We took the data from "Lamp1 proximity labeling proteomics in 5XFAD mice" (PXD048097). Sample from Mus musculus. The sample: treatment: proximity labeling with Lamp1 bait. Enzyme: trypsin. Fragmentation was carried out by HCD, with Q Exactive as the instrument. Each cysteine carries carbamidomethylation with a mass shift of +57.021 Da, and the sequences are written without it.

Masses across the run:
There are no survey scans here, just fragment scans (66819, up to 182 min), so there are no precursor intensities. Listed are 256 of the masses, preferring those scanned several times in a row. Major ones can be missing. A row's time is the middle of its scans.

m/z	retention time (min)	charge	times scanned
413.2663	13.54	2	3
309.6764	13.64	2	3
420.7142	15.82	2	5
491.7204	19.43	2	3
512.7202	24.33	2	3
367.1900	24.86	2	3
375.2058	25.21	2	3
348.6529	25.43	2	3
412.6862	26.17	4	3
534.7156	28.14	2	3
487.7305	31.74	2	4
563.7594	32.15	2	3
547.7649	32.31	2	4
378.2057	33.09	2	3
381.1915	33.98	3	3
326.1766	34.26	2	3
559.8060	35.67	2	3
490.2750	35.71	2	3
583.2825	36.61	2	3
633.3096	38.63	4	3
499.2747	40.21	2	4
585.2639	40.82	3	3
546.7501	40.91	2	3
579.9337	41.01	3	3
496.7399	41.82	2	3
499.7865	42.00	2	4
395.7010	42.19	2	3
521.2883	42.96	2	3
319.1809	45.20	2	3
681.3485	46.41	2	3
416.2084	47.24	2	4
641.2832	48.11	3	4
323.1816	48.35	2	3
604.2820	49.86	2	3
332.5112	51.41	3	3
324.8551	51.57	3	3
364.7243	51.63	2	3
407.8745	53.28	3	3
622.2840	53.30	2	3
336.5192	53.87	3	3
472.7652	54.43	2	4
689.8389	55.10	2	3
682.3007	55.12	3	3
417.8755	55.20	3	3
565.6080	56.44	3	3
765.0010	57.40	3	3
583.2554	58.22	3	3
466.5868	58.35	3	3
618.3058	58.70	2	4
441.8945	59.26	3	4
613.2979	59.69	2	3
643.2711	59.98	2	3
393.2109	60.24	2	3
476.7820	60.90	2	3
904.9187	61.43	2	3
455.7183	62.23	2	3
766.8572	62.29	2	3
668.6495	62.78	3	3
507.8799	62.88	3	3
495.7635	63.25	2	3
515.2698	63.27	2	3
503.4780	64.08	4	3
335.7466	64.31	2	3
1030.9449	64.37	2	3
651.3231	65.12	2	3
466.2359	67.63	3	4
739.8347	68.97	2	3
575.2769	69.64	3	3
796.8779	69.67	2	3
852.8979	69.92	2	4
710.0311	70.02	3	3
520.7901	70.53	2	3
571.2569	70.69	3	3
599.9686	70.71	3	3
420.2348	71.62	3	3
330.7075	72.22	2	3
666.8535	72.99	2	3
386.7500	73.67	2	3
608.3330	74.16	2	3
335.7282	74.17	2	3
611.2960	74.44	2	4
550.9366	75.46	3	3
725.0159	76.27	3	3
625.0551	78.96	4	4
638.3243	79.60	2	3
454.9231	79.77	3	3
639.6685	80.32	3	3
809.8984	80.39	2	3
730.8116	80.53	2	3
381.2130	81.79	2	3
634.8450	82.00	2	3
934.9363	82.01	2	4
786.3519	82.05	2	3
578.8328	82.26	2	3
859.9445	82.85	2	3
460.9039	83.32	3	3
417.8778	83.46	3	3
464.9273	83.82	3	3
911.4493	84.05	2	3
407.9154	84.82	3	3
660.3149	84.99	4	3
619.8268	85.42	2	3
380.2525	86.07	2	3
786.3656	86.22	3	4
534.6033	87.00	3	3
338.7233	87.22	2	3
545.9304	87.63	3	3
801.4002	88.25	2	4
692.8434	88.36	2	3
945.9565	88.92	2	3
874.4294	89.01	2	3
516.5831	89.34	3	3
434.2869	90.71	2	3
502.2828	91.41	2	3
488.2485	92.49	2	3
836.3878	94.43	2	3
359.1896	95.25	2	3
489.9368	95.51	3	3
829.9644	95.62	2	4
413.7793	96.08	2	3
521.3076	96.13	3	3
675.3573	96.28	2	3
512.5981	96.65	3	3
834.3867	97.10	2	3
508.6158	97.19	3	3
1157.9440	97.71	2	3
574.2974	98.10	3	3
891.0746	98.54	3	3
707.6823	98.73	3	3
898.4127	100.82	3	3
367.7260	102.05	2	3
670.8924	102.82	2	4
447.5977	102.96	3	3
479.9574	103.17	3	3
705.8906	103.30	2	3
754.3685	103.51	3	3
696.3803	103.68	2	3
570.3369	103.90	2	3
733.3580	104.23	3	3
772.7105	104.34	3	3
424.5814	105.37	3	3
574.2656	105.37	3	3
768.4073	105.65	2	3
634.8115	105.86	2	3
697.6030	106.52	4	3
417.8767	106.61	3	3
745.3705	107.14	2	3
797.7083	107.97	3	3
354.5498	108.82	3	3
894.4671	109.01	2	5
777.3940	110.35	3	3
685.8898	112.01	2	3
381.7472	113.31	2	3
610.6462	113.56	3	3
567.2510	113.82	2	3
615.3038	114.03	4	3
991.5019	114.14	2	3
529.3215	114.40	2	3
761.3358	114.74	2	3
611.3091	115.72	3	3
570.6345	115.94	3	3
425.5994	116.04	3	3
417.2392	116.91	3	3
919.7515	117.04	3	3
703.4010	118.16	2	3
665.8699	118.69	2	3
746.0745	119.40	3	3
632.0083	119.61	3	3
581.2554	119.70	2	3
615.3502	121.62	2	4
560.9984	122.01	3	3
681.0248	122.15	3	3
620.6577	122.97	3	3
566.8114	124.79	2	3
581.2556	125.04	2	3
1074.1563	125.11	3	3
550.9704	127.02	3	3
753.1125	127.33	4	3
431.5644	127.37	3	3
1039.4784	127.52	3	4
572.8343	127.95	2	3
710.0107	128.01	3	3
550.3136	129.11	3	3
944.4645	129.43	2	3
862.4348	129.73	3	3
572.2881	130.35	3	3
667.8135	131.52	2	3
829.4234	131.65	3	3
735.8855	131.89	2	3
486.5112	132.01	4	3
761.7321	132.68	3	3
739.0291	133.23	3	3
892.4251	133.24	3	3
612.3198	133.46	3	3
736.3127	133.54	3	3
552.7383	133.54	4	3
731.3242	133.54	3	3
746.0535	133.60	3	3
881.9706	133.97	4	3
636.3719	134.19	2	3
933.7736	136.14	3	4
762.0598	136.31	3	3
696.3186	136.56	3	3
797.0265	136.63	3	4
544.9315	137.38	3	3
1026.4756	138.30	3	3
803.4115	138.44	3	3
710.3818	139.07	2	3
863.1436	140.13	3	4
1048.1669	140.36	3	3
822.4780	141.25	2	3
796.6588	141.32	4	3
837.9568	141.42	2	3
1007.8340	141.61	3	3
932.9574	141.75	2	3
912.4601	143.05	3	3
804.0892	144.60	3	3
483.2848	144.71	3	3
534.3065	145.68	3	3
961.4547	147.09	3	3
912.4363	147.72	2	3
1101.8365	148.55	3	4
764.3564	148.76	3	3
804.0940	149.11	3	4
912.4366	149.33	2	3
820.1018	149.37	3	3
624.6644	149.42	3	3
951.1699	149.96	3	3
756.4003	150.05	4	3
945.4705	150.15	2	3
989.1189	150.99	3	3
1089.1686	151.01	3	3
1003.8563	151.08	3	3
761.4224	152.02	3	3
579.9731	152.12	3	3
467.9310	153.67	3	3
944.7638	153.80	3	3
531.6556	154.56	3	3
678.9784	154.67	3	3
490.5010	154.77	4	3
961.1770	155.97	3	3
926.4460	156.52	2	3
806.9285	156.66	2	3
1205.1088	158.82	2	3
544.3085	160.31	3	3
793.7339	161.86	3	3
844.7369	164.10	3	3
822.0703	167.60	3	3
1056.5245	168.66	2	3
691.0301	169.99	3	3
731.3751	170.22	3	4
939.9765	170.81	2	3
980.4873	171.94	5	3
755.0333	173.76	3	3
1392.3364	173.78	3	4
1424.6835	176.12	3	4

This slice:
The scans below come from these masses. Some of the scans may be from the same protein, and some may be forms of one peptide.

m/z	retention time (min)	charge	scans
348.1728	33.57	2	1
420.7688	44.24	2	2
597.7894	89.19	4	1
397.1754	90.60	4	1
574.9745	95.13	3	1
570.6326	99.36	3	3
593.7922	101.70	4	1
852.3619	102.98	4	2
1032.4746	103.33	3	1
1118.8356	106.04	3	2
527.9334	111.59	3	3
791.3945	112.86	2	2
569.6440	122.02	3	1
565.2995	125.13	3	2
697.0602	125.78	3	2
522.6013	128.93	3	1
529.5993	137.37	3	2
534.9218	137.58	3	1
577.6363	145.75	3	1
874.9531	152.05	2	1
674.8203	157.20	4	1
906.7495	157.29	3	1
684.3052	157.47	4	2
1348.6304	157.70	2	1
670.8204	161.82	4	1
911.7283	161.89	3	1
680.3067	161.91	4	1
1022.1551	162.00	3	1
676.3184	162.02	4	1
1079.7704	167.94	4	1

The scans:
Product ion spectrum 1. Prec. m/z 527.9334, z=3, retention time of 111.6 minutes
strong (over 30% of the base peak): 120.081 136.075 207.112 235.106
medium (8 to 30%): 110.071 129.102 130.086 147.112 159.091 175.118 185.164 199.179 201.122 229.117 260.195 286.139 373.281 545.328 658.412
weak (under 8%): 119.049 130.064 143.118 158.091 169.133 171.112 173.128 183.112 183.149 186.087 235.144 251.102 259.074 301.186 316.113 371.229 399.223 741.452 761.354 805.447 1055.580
Fragment annotation:
147.112,y_1
260.195,y_2
373.281,y_3
545.328,y_5
658.412,y_6
805.447,y_7
235.106,b_2
129.102,y_1-H2O
130.086,y_1-NH3
741.452,y_7-CH4SO
207.112,a_2
143.118,internal LG-CO
171.112,internal LG
201.122,internal VE-CO
229.117,internal VE
286.139,internal LGD
316.113,internal EAN(+0.98)
399.223,internal LGDL
136.075,imm(Y)
Suggested sequence: AYVEAN(+0.98)QM(+15.99)LGDLIK
Estimated confidence: 60%
Close rivals: AYVEANQ(+0.98)M(+15.99)LGDLIK (30%); AYVEANQM(+15.99)LGDLIK as its M+1 isotope (10%)
Source protein: Pyruvate carboxylase, mitochondrial (Pc, Q05920)

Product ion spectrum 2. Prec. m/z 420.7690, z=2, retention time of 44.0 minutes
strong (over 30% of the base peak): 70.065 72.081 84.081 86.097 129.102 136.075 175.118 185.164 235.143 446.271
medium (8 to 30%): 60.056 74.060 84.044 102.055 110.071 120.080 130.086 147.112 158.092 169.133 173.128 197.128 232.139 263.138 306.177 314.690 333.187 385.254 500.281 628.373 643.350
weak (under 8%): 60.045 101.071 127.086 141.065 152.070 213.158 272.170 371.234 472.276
Fragment annotation:
175.118,y_1
272.170,y_2
385.254,y_3
500.281,y_4
628.373,y_5
314.690,y_5 2+
371.234,y_6 2+
213.158,b_2
158.092,y_1-NH3
306.177,y_5-NH3 2+
185.164,a_2
70.065,imm(P)
72.081,imm(V)
84.081,imm(K-NH3)
86.097,imm(L/I)
Suggested sequence: VLKDLPR
Estimated confidence: 99%
Close rivals: none
Source protein: Pyruvate carboxylase, mitochondrial (Pc, Q05920)

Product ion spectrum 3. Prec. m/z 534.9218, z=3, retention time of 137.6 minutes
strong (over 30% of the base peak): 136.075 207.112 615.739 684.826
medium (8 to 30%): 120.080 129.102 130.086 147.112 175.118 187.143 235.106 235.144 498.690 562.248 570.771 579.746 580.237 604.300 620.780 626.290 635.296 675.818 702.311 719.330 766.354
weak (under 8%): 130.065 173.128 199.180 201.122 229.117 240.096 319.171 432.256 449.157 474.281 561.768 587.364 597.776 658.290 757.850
Fragment annotation:
147.112,y_1
187.143,y_3 2+
570.771,y_10 2+
635.296,y_11 2+
684.826,y_12 2+
766.354,y_13 2+
235.106,b_2
129.102,y_1-H2O
130.086,y_1-NH3
561.768,y_10-H2O 2+
626.290,y_11-H2O 2+
675.818,y_12-H2O 2+
757.850,y_13-NH3 2+
207.112,a_2
201.122,internal VE-CO
229.117,internal VE
136.075,imm(Y)
Suggested sequence: AYVEANQMLGDLIK with a calcium ion in place of two protons (+37.947 Da) (unlocalised)
Estimated confidence: 40%
Close rivals: none
Source protein: Pyruvate carboxylase, mitochondrial (Pc, Q05920), if the peptide is right

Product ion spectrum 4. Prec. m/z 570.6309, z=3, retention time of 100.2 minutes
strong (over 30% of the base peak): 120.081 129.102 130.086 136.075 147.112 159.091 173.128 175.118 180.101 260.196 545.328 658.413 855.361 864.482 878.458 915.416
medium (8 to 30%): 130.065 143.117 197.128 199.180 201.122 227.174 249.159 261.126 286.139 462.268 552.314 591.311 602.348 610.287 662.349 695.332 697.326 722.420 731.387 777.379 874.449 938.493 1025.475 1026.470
Fragment annotation:
147.112,y_1
260.196,y_2
545.328,y_5
658.413,y_6
462.268,b_4
591.311,b_5
662.349,b_6
777.379,b_7
129.102,y_1-H2O
130.086,y_1-NH3
286.139,internal LGD
136.075,imm(Y)
Suggested sequence: KAYVEAN(+0.98)QM(+15.99)LGDLIK
Estimated confidence: 95%
Close rivals: none
Source protein: Pyruvate carboxylase, mitochondrial (Pc, Q05920)

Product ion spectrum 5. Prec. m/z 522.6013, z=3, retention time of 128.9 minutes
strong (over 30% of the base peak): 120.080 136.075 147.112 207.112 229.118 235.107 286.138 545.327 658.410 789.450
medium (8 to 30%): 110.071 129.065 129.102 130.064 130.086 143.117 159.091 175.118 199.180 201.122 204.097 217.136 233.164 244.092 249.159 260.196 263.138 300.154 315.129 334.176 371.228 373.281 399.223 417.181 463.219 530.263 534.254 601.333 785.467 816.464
Against scan 4, the neutral mass is about 144.09 Da lighter. Recurring here: scan 4's y_1, y_2, y_5 and y_6.
Fragment annotation:
147.112,y_1
260.196,y_2
373.281,y_3
545.327,y_5
658.410,y_6
789.450,y_7
235.107,b_2
334.176,b_3
463.219,b_4
534.254,b_5
129.102,y_1-H2O
130.086,y_1-NH3
207.112,a_2
201.122,internal VE-CO
229.118,internal VE
244.092,internal N(+0.98)Q
263.138,internal YV
286.138,internal LGD
300.154,internal VEA
315.129,internal AN(+0.98)Q
399.223,internal LGDL
417.181,internal MLGD
136.075,imm(Y)
Suggested sequence: AYVEAN(+0.98)QMLGDLIK
Estimated confidence: 65%
Close rivals: AYVEANQ(+0.98)MLGDLIK (30%)
Source protein: Pyruvate carboxylase, mitochondrial (Pc, Q05920)

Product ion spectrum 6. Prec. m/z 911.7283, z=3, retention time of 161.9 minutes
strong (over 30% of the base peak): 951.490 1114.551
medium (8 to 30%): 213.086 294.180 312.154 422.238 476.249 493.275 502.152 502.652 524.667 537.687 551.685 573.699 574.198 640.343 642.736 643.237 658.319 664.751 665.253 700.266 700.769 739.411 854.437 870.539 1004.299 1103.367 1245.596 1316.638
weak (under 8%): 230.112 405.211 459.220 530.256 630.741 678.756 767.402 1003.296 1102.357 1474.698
Fragment annotation:
294.180,y_2
422.238,y_3
493.275,y_4
640.343,y_5
739.411,y_6
854.437,y_7
951.490,y_8
476.249,y_8 2+
1114.551,y_9
1245.596,y_10
1316.638,y_11
1474.698,y_13
573.699,b_10 2+
405.211,y_3-NH3
664.751,b_12-H2O 2+
700.266,b_13-H2O 2+
213.086,internal PD
230.112,internal SAA
312.154,internal PDV
459.220,internal PDVF
530.256,internal PDVFA
658.319,internal PDVFAQ
574.198,b_10 2+ isotope
665.253,b_12-H2O 2+ isotope
700.769,b_13-H2O 2+ isotope
Suggested sequence: HGEEVTPEDVLSAAMYPDVFAQFK, carrying an iron(III) ion in place of three protons (+52.911 Da) at an undetermined site
Estimated confidence: 90%
Close rivals: none
Source protein: Pyruvate carboxylase, mitochondrial (Pc, Q05920)

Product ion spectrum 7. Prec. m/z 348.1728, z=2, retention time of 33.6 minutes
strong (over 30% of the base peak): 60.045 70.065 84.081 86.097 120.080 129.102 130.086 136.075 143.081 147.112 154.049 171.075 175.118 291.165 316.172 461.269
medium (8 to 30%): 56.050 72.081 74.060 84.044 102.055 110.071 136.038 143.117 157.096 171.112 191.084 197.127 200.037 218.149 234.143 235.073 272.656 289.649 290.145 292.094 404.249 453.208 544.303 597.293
Fragment annotation:
147.112,y_1
234.143,y_2
291.165,y_3
404.249,y_4
461.269,y_5
235.073,b_2
292.094,b_3
129.102,y_1-H2O
130.086,y_1-NH3
544.303,y_6-CH4SO
171.075,b_2-CH4SO
60.045,a_1
316.172,parent-CH4SO 2+
84.081,imm(K-NH3)
86.097,imm(L/I)
Suggested sequence: SM(+15.99)GLGSK
Estimated confidence: 99%
Close rivals: none
Source protein: Pyruvate carboxylase, mitochondrial (Pc, Q05920)

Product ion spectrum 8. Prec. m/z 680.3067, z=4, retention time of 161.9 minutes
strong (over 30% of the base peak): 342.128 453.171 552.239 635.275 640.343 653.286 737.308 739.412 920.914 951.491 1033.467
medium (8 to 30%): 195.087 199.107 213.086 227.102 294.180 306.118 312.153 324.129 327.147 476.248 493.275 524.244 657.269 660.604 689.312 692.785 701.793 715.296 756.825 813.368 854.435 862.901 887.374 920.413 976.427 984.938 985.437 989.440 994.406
Fragment annotation: no ion series assigned
Suggested sequence: unidentified

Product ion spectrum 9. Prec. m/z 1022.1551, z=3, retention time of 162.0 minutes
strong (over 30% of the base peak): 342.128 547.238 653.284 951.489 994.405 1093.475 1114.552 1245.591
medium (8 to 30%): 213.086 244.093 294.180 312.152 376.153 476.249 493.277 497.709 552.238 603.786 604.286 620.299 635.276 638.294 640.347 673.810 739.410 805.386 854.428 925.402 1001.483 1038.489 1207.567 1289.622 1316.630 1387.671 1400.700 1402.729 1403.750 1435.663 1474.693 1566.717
Compared with scan 6, this peptide measures about 331.28 Da heavier. Recurring here: that scan's y_6, y_7, y_8, y_8 2+, y_9, y_10, y_11 and y_13.
Fragment annotation:
294.180,y_2
493.277,y_4
640.347,y_5
739.410,y_6
854.428,y_7
951.489,y_8
476.249,y_8 2+
1114.552,y_9
1245.591,y_10
1316.630,y_11
1387.671,y_12
1474.693,y_13
312.152,internal PDV
342.128,internal PED
Suggested sequence: IDRHGEEVTPEDVLSAAMYPDVFAQFK
Estimated confidence: 90%
Close rivals: none
Source protein: Pyruvate carboxylase, mitochondrial (Pc, Q05920)

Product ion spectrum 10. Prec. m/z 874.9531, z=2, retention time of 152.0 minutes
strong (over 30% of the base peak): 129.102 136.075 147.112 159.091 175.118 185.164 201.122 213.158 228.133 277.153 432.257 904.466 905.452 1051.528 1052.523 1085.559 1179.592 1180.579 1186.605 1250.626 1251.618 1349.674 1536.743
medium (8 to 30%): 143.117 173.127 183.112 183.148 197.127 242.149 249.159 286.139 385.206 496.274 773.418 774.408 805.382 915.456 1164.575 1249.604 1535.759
Fragment annotation:
175.118,y_1
432.257,y_4
774.408,y_7
905.452,y_8
1052.523,y_9
1180.579,y_10
1251.618,y_11
1536.743,y_14
213.158,b_2
385.206,b_4
185.164,a_2
286.139,internal GDL
Suggested sequence: IVGDLAQFMVQN(+0.98)GLSR
Estimated confidence: 95%
Close rivals: none
Source protein: Pyruvate carboxylase, mitochondrial (Pc, Q05920)

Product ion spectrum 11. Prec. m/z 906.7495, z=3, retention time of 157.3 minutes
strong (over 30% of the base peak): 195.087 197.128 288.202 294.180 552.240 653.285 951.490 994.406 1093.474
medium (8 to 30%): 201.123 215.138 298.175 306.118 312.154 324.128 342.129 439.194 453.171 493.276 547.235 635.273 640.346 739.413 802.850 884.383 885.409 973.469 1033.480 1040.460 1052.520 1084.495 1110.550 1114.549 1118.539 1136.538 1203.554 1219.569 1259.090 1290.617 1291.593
Fragment annotation: no ion series assigned
Suggested sequence: no confident match

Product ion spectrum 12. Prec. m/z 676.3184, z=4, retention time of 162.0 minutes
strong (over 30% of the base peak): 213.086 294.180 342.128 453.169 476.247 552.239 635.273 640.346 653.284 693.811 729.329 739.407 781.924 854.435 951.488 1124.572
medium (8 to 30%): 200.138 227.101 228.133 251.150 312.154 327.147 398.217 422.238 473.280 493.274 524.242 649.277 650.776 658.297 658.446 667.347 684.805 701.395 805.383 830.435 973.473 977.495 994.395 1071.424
Fragment annotation: no ion series assigned
Suggested sequence: unknown

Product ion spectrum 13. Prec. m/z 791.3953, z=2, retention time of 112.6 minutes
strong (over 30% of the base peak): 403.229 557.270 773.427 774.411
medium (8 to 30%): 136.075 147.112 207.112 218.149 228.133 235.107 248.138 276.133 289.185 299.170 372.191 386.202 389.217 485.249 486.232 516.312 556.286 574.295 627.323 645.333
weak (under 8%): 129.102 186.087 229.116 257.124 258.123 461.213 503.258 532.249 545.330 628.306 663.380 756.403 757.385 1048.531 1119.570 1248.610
Fragment annotation:
147.112,y_1
545.330,y_5
403.229,y_7 2+
1048.531,y_9
1119.570,y_10
1248.610,y_11
235.107,b_2
129.102,y_1-H2O
207.112,a_2
136.075,imm(Y)
Suggested sequence: AYVEAN(+0.98)QM(+15.99)LGDLIK
Estimated confidence: 60%
Close rivals: AYVEANQ(+0.98)M(+15.99)LGDLIK (35%)
Source protein: Pyruvate carboxylase, mitochondrial (Pc, Q05920)

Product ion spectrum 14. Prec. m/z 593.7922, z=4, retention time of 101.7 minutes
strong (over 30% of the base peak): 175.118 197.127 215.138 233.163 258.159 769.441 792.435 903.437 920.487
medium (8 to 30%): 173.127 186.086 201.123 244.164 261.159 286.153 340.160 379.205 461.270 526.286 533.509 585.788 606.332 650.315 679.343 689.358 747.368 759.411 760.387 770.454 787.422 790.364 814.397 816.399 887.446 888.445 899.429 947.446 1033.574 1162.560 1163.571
Fragment annotation:
461.270,y_5
679.343,y_7
816.399,y_8
887.446,y_9
1162.560,y_11
650.315,y_12 2+
814.397,y_15 2+
947.446,b_17-H2O 2+
215.138,a_2
340.160,internal PGGQ
888.445,y_9 isotope
1163.571,y_11 isotope
Suggested sequence: EIPGGQYTNLHFQAHSMGLGSK
Estimated confidence: 90%
Close rivals: none
Source protein: Pyruvate carboxylase, mitochondrial (Pc, Q05920)

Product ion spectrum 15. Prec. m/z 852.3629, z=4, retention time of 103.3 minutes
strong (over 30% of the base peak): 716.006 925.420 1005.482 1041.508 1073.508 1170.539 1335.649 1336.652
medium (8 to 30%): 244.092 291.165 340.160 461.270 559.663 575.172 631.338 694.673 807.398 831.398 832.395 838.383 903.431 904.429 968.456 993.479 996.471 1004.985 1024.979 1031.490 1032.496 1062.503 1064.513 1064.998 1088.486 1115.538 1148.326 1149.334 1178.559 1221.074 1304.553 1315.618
Fragment annotation:
291.165,y_3
461.270,y_5
832.395,y_8
903.431,y_9
1031.490,y_10
1178.559,y_11
1315.618,y_12
996.471,y_18 2+
1024.979,y_19 2+
1073.508,y_20 2+
716.006,y_20 3+
1148.326,b_10
631.338,y_7-CH4SO
1041.508,y_20-CH4SO 2+
1064.998,y_20-NH3 2+
340.160,internal PGGQ
1032.496,y_10 isotope
Suggested sequence: SGNSDVYENEIPGGQYTNLHFQAHSM(+15.99)GLGSK with an iron(III) ion in place of three protons (+52.911 Da); the site is not settled
Estimated confidence: 40%
Close rivals: none
Source protein: Pyruvate carboxylase, mitochondrial (Pc, Q05920), if the peptide is right

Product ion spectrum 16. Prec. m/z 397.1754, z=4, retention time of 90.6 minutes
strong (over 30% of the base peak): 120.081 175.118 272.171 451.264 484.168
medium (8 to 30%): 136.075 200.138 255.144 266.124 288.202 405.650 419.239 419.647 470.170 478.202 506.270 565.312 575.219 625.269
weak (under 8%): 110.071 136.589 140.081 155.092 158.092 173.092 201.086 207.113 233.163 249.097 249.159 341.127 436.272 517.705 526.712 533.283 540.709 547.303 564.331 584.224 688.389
Fragment annotation:
175.118,y_1
272.171,y_2
136.589,y_2 2+
419.239,y_3
506.270,y_4
201.086,b_2
158.092,y_1-NH3
255.144,y_2-NH3
173.092,a_2
120.081,imm(F)
Suggested sequence: AEAEAQAEELSFPR, carrying a calcium ion in place of two protons (+37.947 Da) at an undetermined site
Estimated confidence: 40%
Close rivals: none
Source protein: Pyruvate carboxylase, mitochondrial (Pc, Q05920), if the peptide is right

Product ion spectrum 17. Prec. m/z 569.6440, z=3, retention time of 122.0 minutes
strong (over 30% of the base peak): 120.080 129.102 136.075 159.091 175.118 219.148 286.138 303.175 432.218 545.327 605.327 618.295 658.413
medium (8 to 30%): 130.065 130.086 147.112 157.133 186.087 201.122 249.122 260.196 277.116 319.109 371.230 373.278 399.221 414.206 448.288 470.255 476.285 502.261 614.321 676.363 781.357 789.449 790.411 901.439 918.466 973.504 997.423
Against scan 4, this peptide measures about 2.96 Da lighter. The peaks in common include scan 4's y_1, y_2, y_5 and y_6.
Fragment annotation:
147.112,y_1
260.196,y_2
373.278,y_3
545.327,y_5
658.413,y_6
789.449,y_7
476.285,b_4
605.327,b_5
676.363,b_6
790.411,b_7
918.466,b_8
129.102,y_1-H2O
130.086,y_1-NH3
901.439,b_8-NH3
448.288,a_4
286.138,internal LGD
399.221,internal LGDL
136.075,imm(Y)
Suggested sequence: K(+14.02)AYVEANQMLGDLIK
Estimated confidence: 75%
Close rivals: none
Source protein: Pyruvate carboxylase, mitochondrial (Pc, Q05920), if the peptide is right

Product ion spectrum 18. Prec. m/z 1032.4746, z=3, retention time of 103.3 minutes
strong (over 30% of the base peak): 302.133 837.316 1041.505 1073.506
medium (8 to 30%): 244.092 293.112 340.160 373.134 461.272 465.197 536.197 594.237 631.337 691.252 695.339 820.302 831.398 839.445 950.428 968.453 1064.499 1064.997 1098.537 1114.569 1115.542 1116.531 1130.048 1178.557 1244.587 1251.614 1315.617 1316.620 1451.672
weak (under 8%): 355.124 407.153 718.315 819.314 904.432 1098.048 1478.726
Fragment annotation:
461.272,y_5
695.339,y_7
1178.557,y_11
1315.617,y_12
1073.506,y_20 2+
1130.048,y_21 2+
1251.614,y_23 2+
302.133,b_3
465.197,b_4
594.237,b_5
837.316,b_7
631.337,y_7-CH4SO
1041.505,y_20-CH4SO 2+
1064.499,y_20-H2O 2+
1064.997,y_20-NH3 2+
1098.048,y_21-CH4SO 2+
691.252,b_6-NH3
819.314,b_7-H2O
820.302,b_7-NH3
244.092,internal EN
293.112,internal YE
340.160,internal PGGQ
355.124,internal ENE-H2O
373.134,internal ENE
407.153,internal YEN
536.197,internal YENE
1316.620,y_12 isotope
Suggested sequence: SDVYENEIPGGQYTNLHFQAHSM(+15.99)GLGSK
Estimated confidence: 90%
Close rivals: none
Source protein: Pyruvate carboxylase, mitochondrial (Pc, Q05920)

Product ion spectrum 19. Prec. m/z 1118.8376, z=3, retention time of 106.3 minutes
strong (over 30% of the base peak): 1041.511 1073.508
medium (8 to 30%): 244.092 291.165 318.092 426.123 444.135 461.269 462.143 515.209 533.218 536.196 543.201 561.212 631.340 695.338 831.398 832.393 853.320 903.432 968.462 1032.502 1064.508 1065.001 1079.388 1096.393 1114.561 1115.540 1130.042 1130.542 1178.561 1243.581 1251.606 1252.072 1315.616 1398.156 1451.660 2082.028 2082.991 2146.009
Compared with scan 18, the neutral mass is about 259.09 Da heavier. Recurring here: that scan's y_5, y_7, y_11, y_12, y_20 2+, y_21 2+ and y_23 2+. Shifted by that mass: scan 18's b_3 to 561.212 (b_6 here), b_5 to 853.320 (b_8 here), b_7 to 1096.393 (b_10 here).
Fragment annotation:
291.165,y_3
461.269,y_5
695.338,y_7
832.393,y_8
903.432,y_9
1178.561,y_11
1315.616,y_12
2146.009,y_20
1073.508,y_20 2+
1130.042,y_21 2+
1251.606,y_23 2+
462.143,b_5
561.212,b_6
853.320,b_8
1096.393,b_10
631.340,y_7-CH4SO
1114.561,y_11-CH4SO
1041.511,y_20-CH4SO 2+
1064.508,y_20-H2O 2+
1065.001,y_20-NH3 2+
444.135,b_5-H2O
543.201,b_6-H2O
1079.388,b_10-NH3
533.218,a_6
244.092,internal EN
318.092,internal N(+0.98)SD
536.196,internal YENE
1130.542,y_21 2+ isotope
Suggested sequence: SGN(+0.98)SDVYENEIPGGQYTNLHFQAHSM(+15.99)GLGSK
Estimated confidence: 85%
Close rivals: none
Source protein: Pyruvate carboxylase, mitochondrial (Pc, Q05920)

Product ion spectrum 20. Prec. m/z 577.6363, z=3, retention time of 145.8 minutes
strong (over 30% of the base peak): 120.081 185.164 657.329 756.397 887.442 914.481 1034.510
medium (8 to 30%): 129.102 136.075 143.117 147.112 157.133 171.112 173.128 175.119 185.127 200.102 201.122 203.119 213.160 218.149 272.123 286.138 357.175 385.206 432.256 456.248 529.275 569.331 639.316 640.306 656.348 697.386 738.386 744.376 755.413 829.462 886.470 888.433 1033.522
Against scan 10, this peptide measures about 18.00 Da lighter. The peaks in common include that scan's b_2, b_4, y_1 and y_4. Shifted by that mass: scan 10's y_7 to 756.397, y_8 to 887.442, y_9 to 1034.510.
Fragment annotation:
175.119,y_1
432.256,y_4
529.275,y_5
657.329,y_6
756.397,y_7
887.442,y_8
1034.510,y_9
213.160,b_2
385.206,b_4
569.331,b_6
697.386,b_7
639.316,y_6-H2O
640.306,y_6-NH3
738.386,y_7-H2O
185.164,a_2
143.117,internal GL-CO
157.133,internal LA-CO
171.112,internal GL
173.128,internal LS-CO
185.127,internal LA
200.102,internal AQ
201.122,internal LS
272.123,internal VGD
286.138,internal GDL
357.175,internal GDLA
120.081,imm(F)
Suggested sequence: IVGDLAQFMVQN(-17.03)GLSR
Estimated confidence: 70%
Close rivals: none
Source protein: Pyruvate carboxylase, mitochondrial (Pc, Q05920), if the peptide is right

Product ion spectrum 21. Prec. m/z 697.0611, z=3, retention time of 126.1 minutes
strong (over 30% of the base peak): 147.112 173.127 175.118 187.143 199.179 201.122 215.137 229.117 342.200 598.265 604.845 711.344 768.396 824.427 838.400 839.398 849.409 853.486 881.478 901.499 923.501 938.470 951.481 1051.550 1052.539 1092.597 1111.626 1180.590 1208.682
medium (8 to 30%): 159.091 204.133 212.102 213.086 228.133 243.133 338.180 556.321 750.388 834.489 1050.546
Fragment annotation:
147.112,y_1
901.499,y_7
1111.626,y_9
556.321,y_9 2+
1208.682,y_10
604.845,y_10 2+
243.133,b_2
768.396,b_8
881.478,b_9
750.388,b_8-H2O
215.137,a_2
853.486,a_9
Suggested sequence: IEGRPGASLPPLNLK(+27.99)ELEK
Estimated confidence: 30%
Close rivals: none
Source protein: Pyruvate carboxylase, mitochondrial (Pc, Q05920), if the peptide is right

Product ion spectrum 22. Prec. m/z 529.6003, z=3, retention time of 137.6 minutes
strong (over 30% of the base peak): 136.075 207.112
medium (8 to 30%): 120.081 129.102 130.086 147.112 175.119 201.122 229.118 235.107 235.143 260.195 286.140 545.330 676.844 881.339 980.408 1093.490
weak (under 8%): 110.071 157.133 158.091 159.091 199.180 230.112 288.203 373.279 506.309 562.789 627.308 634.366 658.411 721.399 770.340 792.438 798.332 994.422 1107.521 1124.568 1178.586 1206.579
Fragment annotation: no ion series assigned
Suggested sequence: unknown

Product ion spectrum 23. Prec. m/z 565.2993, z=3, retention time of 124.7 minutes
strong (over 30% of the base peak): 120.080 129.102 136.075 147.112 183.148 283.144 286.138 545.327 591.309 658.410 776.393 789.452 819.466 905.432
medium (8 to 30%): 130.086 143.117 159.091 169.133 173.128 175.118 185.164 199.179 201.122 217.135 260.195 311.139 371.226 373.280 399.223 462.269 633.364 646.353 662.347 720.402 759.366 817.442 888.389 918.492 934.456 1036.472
Compared with scan 4, the neutral mass is about 15.99 Da lighter. Shared peaks include that scan's b_4, b_5, b_6, y_1, y_2, y_5 and y_6.
Fragment annotation:
147.112,y_1
260.195,y_2
373.280,y_3
545.327,y_5
658.410,y_6
789.452,y_7
918.492,y_8
462.269,b_4
591.309,b_5
662.347,b_6
776.393,b_7
905.432,b_8
1036.472,b_9
129.102,y_1-H2O
130.086,y_1-NH3
759.366,b_7-NH3
286.138,internal LGD
399.223,internal LGDL
136.075,imm(Y)
Suggested sequence: KAYVEANQ(+0.98)MLGDLIK
Estimated confidence: 99%
Close rivals: none
Source protein: Pyruvate carboxylase, mitochondrial (Pc, Q05920)

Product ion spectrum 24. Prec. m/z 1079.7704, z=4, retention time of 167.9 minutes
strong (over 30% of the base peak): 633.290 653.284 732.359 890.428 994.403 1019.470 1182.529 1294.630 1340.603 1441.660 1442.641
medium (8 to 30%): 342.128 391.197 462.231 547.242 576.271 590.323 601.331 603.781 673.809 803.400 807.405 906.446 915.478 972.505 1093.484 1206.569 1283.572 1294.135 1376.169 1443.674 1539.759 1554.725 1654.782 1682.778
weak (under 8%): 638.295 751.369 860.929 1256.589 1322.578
Fragment annotation:
590.323,y_5
915.478,y_8
972.505,y_9
1539.759,y_14
1654.782,y_15
1294.135,y_23 2+
653.284,b_6
994.403,b_9
1093.484,b_10
547.242,b_10 2+
1206.569,b_11
603.781,b_11 2+
638.295,b_12-H2O 2+
673.809,b_13-H2O 2+
342.128,internal PED
391.197,internal FKD
1294.630,y_23 2+ isotope
Suggested sequence: HGEEVTPEDVLSAAMYPDVFAQFKDFTATFGPLDSLNTR
Estimated confidence: 90%
Close rivals: none
Source protein: Pyruvate carboxylase, mitochondrial (Pc, Q05920)

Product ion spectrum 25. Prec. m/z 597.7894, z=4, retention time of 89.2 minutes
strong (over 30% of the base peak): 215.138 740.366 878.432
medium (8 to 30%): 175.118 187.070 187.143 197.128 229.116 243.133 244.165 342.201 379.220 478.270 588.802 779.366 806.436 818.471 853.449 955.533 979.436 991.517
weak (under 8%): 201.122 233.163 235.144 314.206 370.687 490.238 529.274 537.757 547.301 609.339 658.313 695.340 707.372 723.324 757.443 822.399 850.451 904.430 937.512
Against scan 14, the neutral mass is about 15.99 Da heavier. Shifted by that mass, divided by the ion's charge: that scan's y_7 to 695.340, y_12 2+ to 658.313, y_15 2+ to 822.399.
Fragment annotation:
695.340,y_7
658.313,y_12 2+
822.399,y_15 2+
243.133,b_2
215.138,a_2
Suggested sequence: EIPGGQYTNLHFQAHSM(+15.99)GLGSK
Estimated confidence: 60%
Close rivals: none
Source protein: Pyruvate carboxylase, mitochondrial (Pc, Q05920), if the peptide is right

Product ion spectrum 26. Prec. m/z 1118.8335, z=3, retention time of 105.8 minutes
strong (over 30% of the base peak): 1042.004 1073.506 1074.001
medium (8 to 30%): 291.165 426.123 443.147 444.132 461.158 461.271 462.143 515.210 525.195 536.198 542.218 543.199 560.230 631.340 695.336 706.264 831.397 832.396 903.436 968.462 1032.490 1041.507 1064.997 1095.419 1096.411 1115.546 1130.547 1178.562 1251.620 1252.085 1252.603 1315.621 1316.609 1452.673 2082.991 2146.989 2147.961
Same precursor as scan 19. A modification may sit on another residue here, which would move the fragments between the two sites. The peaks in common include scan 19's y_3, y_5, y_7, y_8, y_9, y_11 and y_12.
Fragment annotation:
291.165,y_3
461.271,y_5
695.336,y_7
832.396,y_8
903.436,y_9
1178.562,y_11
1315.621,y_12
968.462,y_17 2+
2146.989,y_20
1074.001,y_20 2+
1130.547,y_21 2+
1252.085,y_23 2+
1316.609,y_24 2+
461.158,b_5
560.230,b_6
1095.419,b_10
631.340,y_7-CH4SO
1251.620,y_12-CH4SO
2082.991,y_20-CH4SO
1042.004,y_20-CH4SO 2+
1064.997,y_20-H2O 2+
443.147,b_5-H2O
444.132,b_5-NH3
542.218,b_6-H2O
543.199,b_6-NH3
706.264,b_7-NH3
536.198,internal YENE
Suggested sequence: SGNSDVYENEIPGGQYTN(+0.98)LHFQAHSM(+15.99)GLGSK
Estimated confidence: 50%
Close rivals: SGNSDVYENEIPGGQ(+0.98)YTNLHFQAHSM(+15.99)GLGSK (35%)
Source protein: Pyruvate carboxylase, mitochondrial (Pc, Q05920)

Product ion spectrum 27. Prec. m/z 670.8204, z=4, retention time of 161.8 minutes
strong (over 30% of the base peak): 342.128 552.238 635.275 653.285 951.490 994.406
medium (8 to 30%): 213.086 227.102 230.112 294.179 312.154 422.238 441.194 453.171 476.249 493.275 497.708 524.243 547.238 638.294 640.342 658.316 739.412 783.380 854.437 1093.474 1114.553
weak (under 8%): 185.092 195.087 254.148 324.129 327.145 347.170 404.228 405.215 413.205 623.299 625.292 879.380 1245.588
Relative to scan 6, the neutral mass is about 52.91 Da lighter. Shared peaks include scan 6's y_4, y_5, y_6, y_7, y_8, y_8 2+, y_9 and y_10. Moved by the same mass, divided by the ion's charge: scan 6's b_10 2+ to 547.238.
Fragment annotation:
294.179,y_2
422.238,y_3
493.275,y_4
640.342,y_5
739.412,y_6
854.437,y_7
951.490,y_8
476.249,y_8 2+
1114.553,y_9
1245.588,y_10
623.299,y_10 2+
195.087,b_2
324.129,b_3
453.171,b_4
552.238,b_5
653.285,b_6
327.145,b_6 2+
879.380,b_8
994.406,b_9
497.708,b_9 2+
1093.474,b_10
547.238,b_10 2+
404.228,y_3-H2O
405.215,y_3-NH3
635.275,b_6-H2O
638.294,b_12-H2O 2+
524.243,a_5
625.292,a_6
185.092,internal PD-CO
213.086,internal PD
227.102,internal PE
230.112,internal SAA
312.154,internal PDV
342.128,internal PED
347.170,internal FAQ
441.194,internal PEDV
658.316,internal PDVFAQ
Suggested sequence: HGEEVTPEDVLSAAMYPDVFAQFK
Estimated confidence: 99%
Close rivals: none
Source protein: Pyruvate carboxylase, mitochondrial (Pc, Q05920)

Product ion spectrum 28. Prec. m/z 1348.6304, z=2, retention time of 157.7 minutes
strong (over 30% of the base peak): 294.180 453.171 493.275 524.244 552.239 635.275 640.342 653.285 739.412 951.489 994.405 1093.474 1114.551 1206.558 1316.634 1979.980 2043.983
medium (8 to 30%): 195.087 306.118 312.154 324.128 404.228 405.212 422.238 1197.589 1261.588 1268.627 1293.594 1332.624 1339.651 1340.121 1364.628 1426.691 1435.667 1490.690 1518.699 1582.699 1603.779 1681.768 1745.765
Compared with scan 27, the neutral mass is about 15.99 Da heavier. Shared peaks include that scan's b_10, y_2, y_3, y_4, y_5, y_6, y_8 and y_9. Shifted by that mass: that scan's y_10 to 1261.588.
Fragment annotation:
294.180,y_2
422.238,y_3
493.275,y_4
640.342,y_5
739.412,y_6
951.489,y_8
1114.551,y_9
1261.588,y_10
1332.624,y_11
1490.690,y_13
1603.779,y_14
195.087,b_2
324.128,b_3
453.171,b_4
552.239,b_5
653.285,b_6
994.405,b_9
1093.474,b_10
1206.558,b_11
1293.594,b_12
1364.628,b_13
1435.667,b_14
1582.699,b_15
1745.765,b_16
404.228,y_3-H2O
405.212,y_3-NH3
1197.589,y_10-CH4SO
1268.627,y_11-CH4SO
1426.691,y_13-CH4SO
306.118,b_3-H2O
635.275,b_6-H2O
1518.699,b_15-CH4SO
1681.768,b_16-CH4SO
524.244,a_5
1316.634,parent-CH4SO 2+
1340.121,parent-NH3 2+
312.154,internal PDV
Suggested sequence: HGEEVTPEDVLSAAM(+15.99)YPDVFAQFK
Estimated confidence: 99%
Close rivals: none
Source protein: Pyruvate carboxylase, mitochondrial (Pc, Q05920)

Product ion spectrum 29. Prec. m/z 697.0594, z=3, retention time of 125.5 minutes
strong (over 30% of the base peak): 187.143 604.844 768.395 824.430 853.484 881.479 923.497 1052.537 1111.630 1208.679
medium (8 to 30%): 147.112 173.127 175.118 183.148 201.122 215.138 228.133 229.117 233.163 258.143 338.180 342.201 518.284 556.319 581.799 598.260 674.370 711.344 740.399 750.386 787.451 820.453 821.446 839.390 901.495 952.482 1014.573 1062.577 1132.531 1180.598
Fragment annotation:
147.112,y_1
518.284,y_4
674.370,y_5
787.451,y_6
901.495,y_7
1014.573,y_8
1111.630,y_9
556.319,y_9 2+
1208.679,y_10
604.844,y_10 2+
768.395,b_8
881.479,b_9
258.143,y_2-H2O
750.386,b_8-H2O
215.138,a_2
740.399,a_8
853.484,a_9
173.127,internal SL-CO
201.122,internal SL
228.133,internal LN
Suggested sequence: IEGRPGASLPPLNLK(+27.99)ELEK
Estimated confidence: 90%
Close rivals: none
Source protein: Pyruvate carboxylase, mitochondrial (Pc, Q05920)

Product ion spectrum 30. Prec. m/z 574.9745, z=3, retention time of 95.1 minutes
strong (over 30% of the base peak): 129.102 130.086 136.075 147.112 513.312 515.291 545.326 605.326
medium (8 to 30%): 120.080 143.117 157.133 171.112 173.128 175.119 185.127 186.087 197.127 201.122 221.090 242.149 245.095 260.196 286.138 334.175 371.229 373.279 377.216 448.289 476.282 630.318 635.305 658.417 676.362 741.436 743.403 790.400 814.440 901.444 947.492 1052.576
Compared with scan 4, the neutral mass is about 13.03 Da heavier. Shared peaks include scan 4's y_1, y_2 and y_5. Moved by the same mass: scan 4's b_7 to 790.400.
Fragment annotation:
147.112,y_1
260.196,y_2
373.279,y_3
545.326,y_5
377.216,b_3
476.282,b_4
605.326,b_5
676.362,b_6
790.400,b_7
129.102,y_1-H2O
130.086,y_1-NH3
197.127,b_2-NH3
901.444,b_8-NH3
448.289,a_4
143.117,internal LG-CO
171.112,internal LG
186.087,internal AN
286.138,internal LGD
334.175,internal AYV
136.075,imm(Y)
Suggested sequence: K(+14.02)AYVEANQM(+15.99)LGDLIK
Estimated confidence: 90%
Close rivals: none
Source protein: Pyruvate carboxylase, mitochondrial (Pc, Q05920)

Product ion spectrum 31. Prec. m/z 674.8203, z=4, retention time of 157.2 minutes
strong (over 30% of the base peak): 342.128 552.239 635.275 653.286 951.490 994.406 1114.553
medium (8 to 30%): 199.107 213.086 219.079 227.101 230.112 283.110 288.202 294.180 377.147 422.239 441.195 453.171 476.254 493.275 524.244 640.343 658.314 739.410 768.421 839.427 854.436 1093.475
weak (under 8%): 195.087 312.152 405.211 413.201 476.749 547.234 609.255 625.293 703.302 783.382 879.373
The same neutral mass as scan 28, in a different charge state and at about the same time. Recurring here: scan 28's b_10, y_2, y_3, y_4, y_5, y_6, y_8 and y_9.
Fragment annotation:
294.180,y_2
422.239,y_3
493.275,y_4
640.343,y_5
739.410,y_6
854.436,y_7
951.490,y_8
1114.553,y_9
195.087,b_2
453.171,b_4
552.239,b_5
653.286,b_6
879.373,b_8
994.406,b_9
1093.475,b_10
405.211,y_3-NH3
635.275,b_6-H2O
524.244,a_5
625.293,a_6
199.107,internal TP
213.086,internal PD
219.079,internal AM(+15.99)
227.101,internal PE
230.112,internal SAA
312.152,internal PDV
342.128,internal PED
377.147,internal SAAM(+15.99)
441.195,internal PEDV
658.314,internal PDVFAQ
Suggested sequence: HGEEVTPEDVLSAAM(+15.99)YPDVFAQFK
Estimated confidence: 99%
Close rivals: none
Source protein: Pyruvate carboxylase, mitochondrial (Pc, Q05920)

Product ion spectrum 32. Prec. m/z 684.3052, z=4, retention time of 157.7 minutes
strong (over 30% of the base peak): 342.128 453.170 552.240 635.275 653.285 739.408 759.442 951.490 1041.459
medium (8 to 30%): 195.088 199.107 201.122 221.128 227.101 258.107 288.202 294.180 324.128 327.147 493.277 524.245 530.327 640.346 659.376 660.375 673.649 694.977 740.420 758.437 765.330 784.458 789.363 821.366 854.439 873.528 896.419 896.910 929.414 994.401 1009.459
Fragment annotation: no ion series assigned
Suggested sequence: no peptide assigned

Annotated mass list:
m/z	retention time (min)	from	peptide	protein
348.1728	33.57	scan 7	SM(+15.99)GLGSK	Pc
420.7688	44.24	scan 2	VLKDLPR	Pc
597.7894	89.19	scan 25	EIPGGQYTNLHFQAHSM(+15.99)GLGSK (uncertain)	Pc, if the peptide is right
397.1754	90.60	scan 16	AEAEAQAEELSFPR, carrying a calcium ion in place of two protons (+37.947 Da) at an undetermined site (only a guess)	Pc, if the peptide is right
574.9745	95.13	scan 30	K(+14.02)AYVEANQM(+15.99)LGDLIK	Pc
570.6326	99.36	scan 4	KAYVEAN(+0.98)QM(+15.99)LGDLIK	Pc
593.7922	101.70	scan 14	EIPGGQYTNLHFQAHSMGLGSK	Pc
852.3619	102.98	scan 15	SGNSDVYENEIPGGQYTNLHFQAHSM(+15.99)GLGSK with an iron(III) ion in place of three protons (+52.911 Da); the site is not settled (only a guess)	Pc, if the peptide is right
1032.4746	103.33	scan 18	SDVYENEIPGGQYTNLHFQAHSM(+15.99)GLGSK	Pc
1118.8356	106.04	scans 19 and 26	SGN(+0.98)SDVYENEIPGGQYTNLHFQAHSM(+15.99)GLGSK	Pc
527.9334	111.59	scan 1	AYVEAN(+0.98)QM(+15.99)LGDLIK (modification uncertain)	Pc
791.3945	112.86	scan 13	AYVEAN(+0.98)QM(+15.99)LGDLIK (site uncertain)	Pc
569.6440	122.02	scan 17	K(+14.02)AYVEANQMLGDLIK (uncertain)	Pc, if the peptide is right
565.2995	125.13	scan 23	KAYVEANQ(+0.98)MLGDLIK	Pc
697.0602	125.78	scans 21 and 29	IEGRPGASLPPLNLK(+27.99)ELEK	Pc
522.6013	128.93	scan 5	AYVEAN(+0.98)QMLGDLIK (site uncertain)	Pc
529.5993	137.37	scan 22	no label	-
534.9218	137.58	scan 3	AYVEANQMLGDLIK with a calcium ion in place of two protons (+37.947 Da); the site is not settled (only a guess)	Pc, if the peptide is right
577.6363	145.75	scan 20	IVGDLAQFMVQN(-17.03)GLSR (uncertain)	Pc, if the peptide is right
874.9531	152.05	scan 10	IVGDLAQFMVQN(+0.98)GLSR	Pc
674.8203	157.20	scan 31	HGEEVTPEDVLSAAM(+15.99)YPDVFAQFK	Pc
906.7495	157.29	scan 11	no label	-
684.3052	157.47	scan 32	no label	-
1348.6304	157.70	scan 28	HGEEVTPEDVLSAAM(+15.99)YPDVFAQFK	Pc
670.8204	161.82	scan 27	HGEEVTPEDVLSAAMYPDVFAQFK	Pc
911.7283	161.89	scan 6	HGEEVTPEDVLSAAMYPDVFAQFK plus an iron(III) ion in place of three protons (+52.911 Da), site not determined	Pc
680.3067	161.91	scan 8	no label	-
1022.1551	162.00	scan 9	IDRHGEEVTPEDVLSAAMYPDVFAQFK	Pc
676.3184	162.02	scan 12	no label	-
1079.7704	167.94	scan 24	HGEEVTPEDVLSAAMYPDVFAQFKDFTATFGPLDSLNTR	Pc

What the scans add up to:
- Scans 1, 2, 4, 5, 6, 7, 9, 10, 13, 14, 18, 19, 23, 24, 26, 27, 28, 29, 30 and 31: 12 peptides of Pyruvate carboxylase, mitochondrial (Pc, Q05920). These scans cover residues 856-886, 892-906, 913-928, 967-992 and 995-1036 of its 1178 residues. Scans 3, 15, 16, 17, 20, 21 and 25 may belong here too.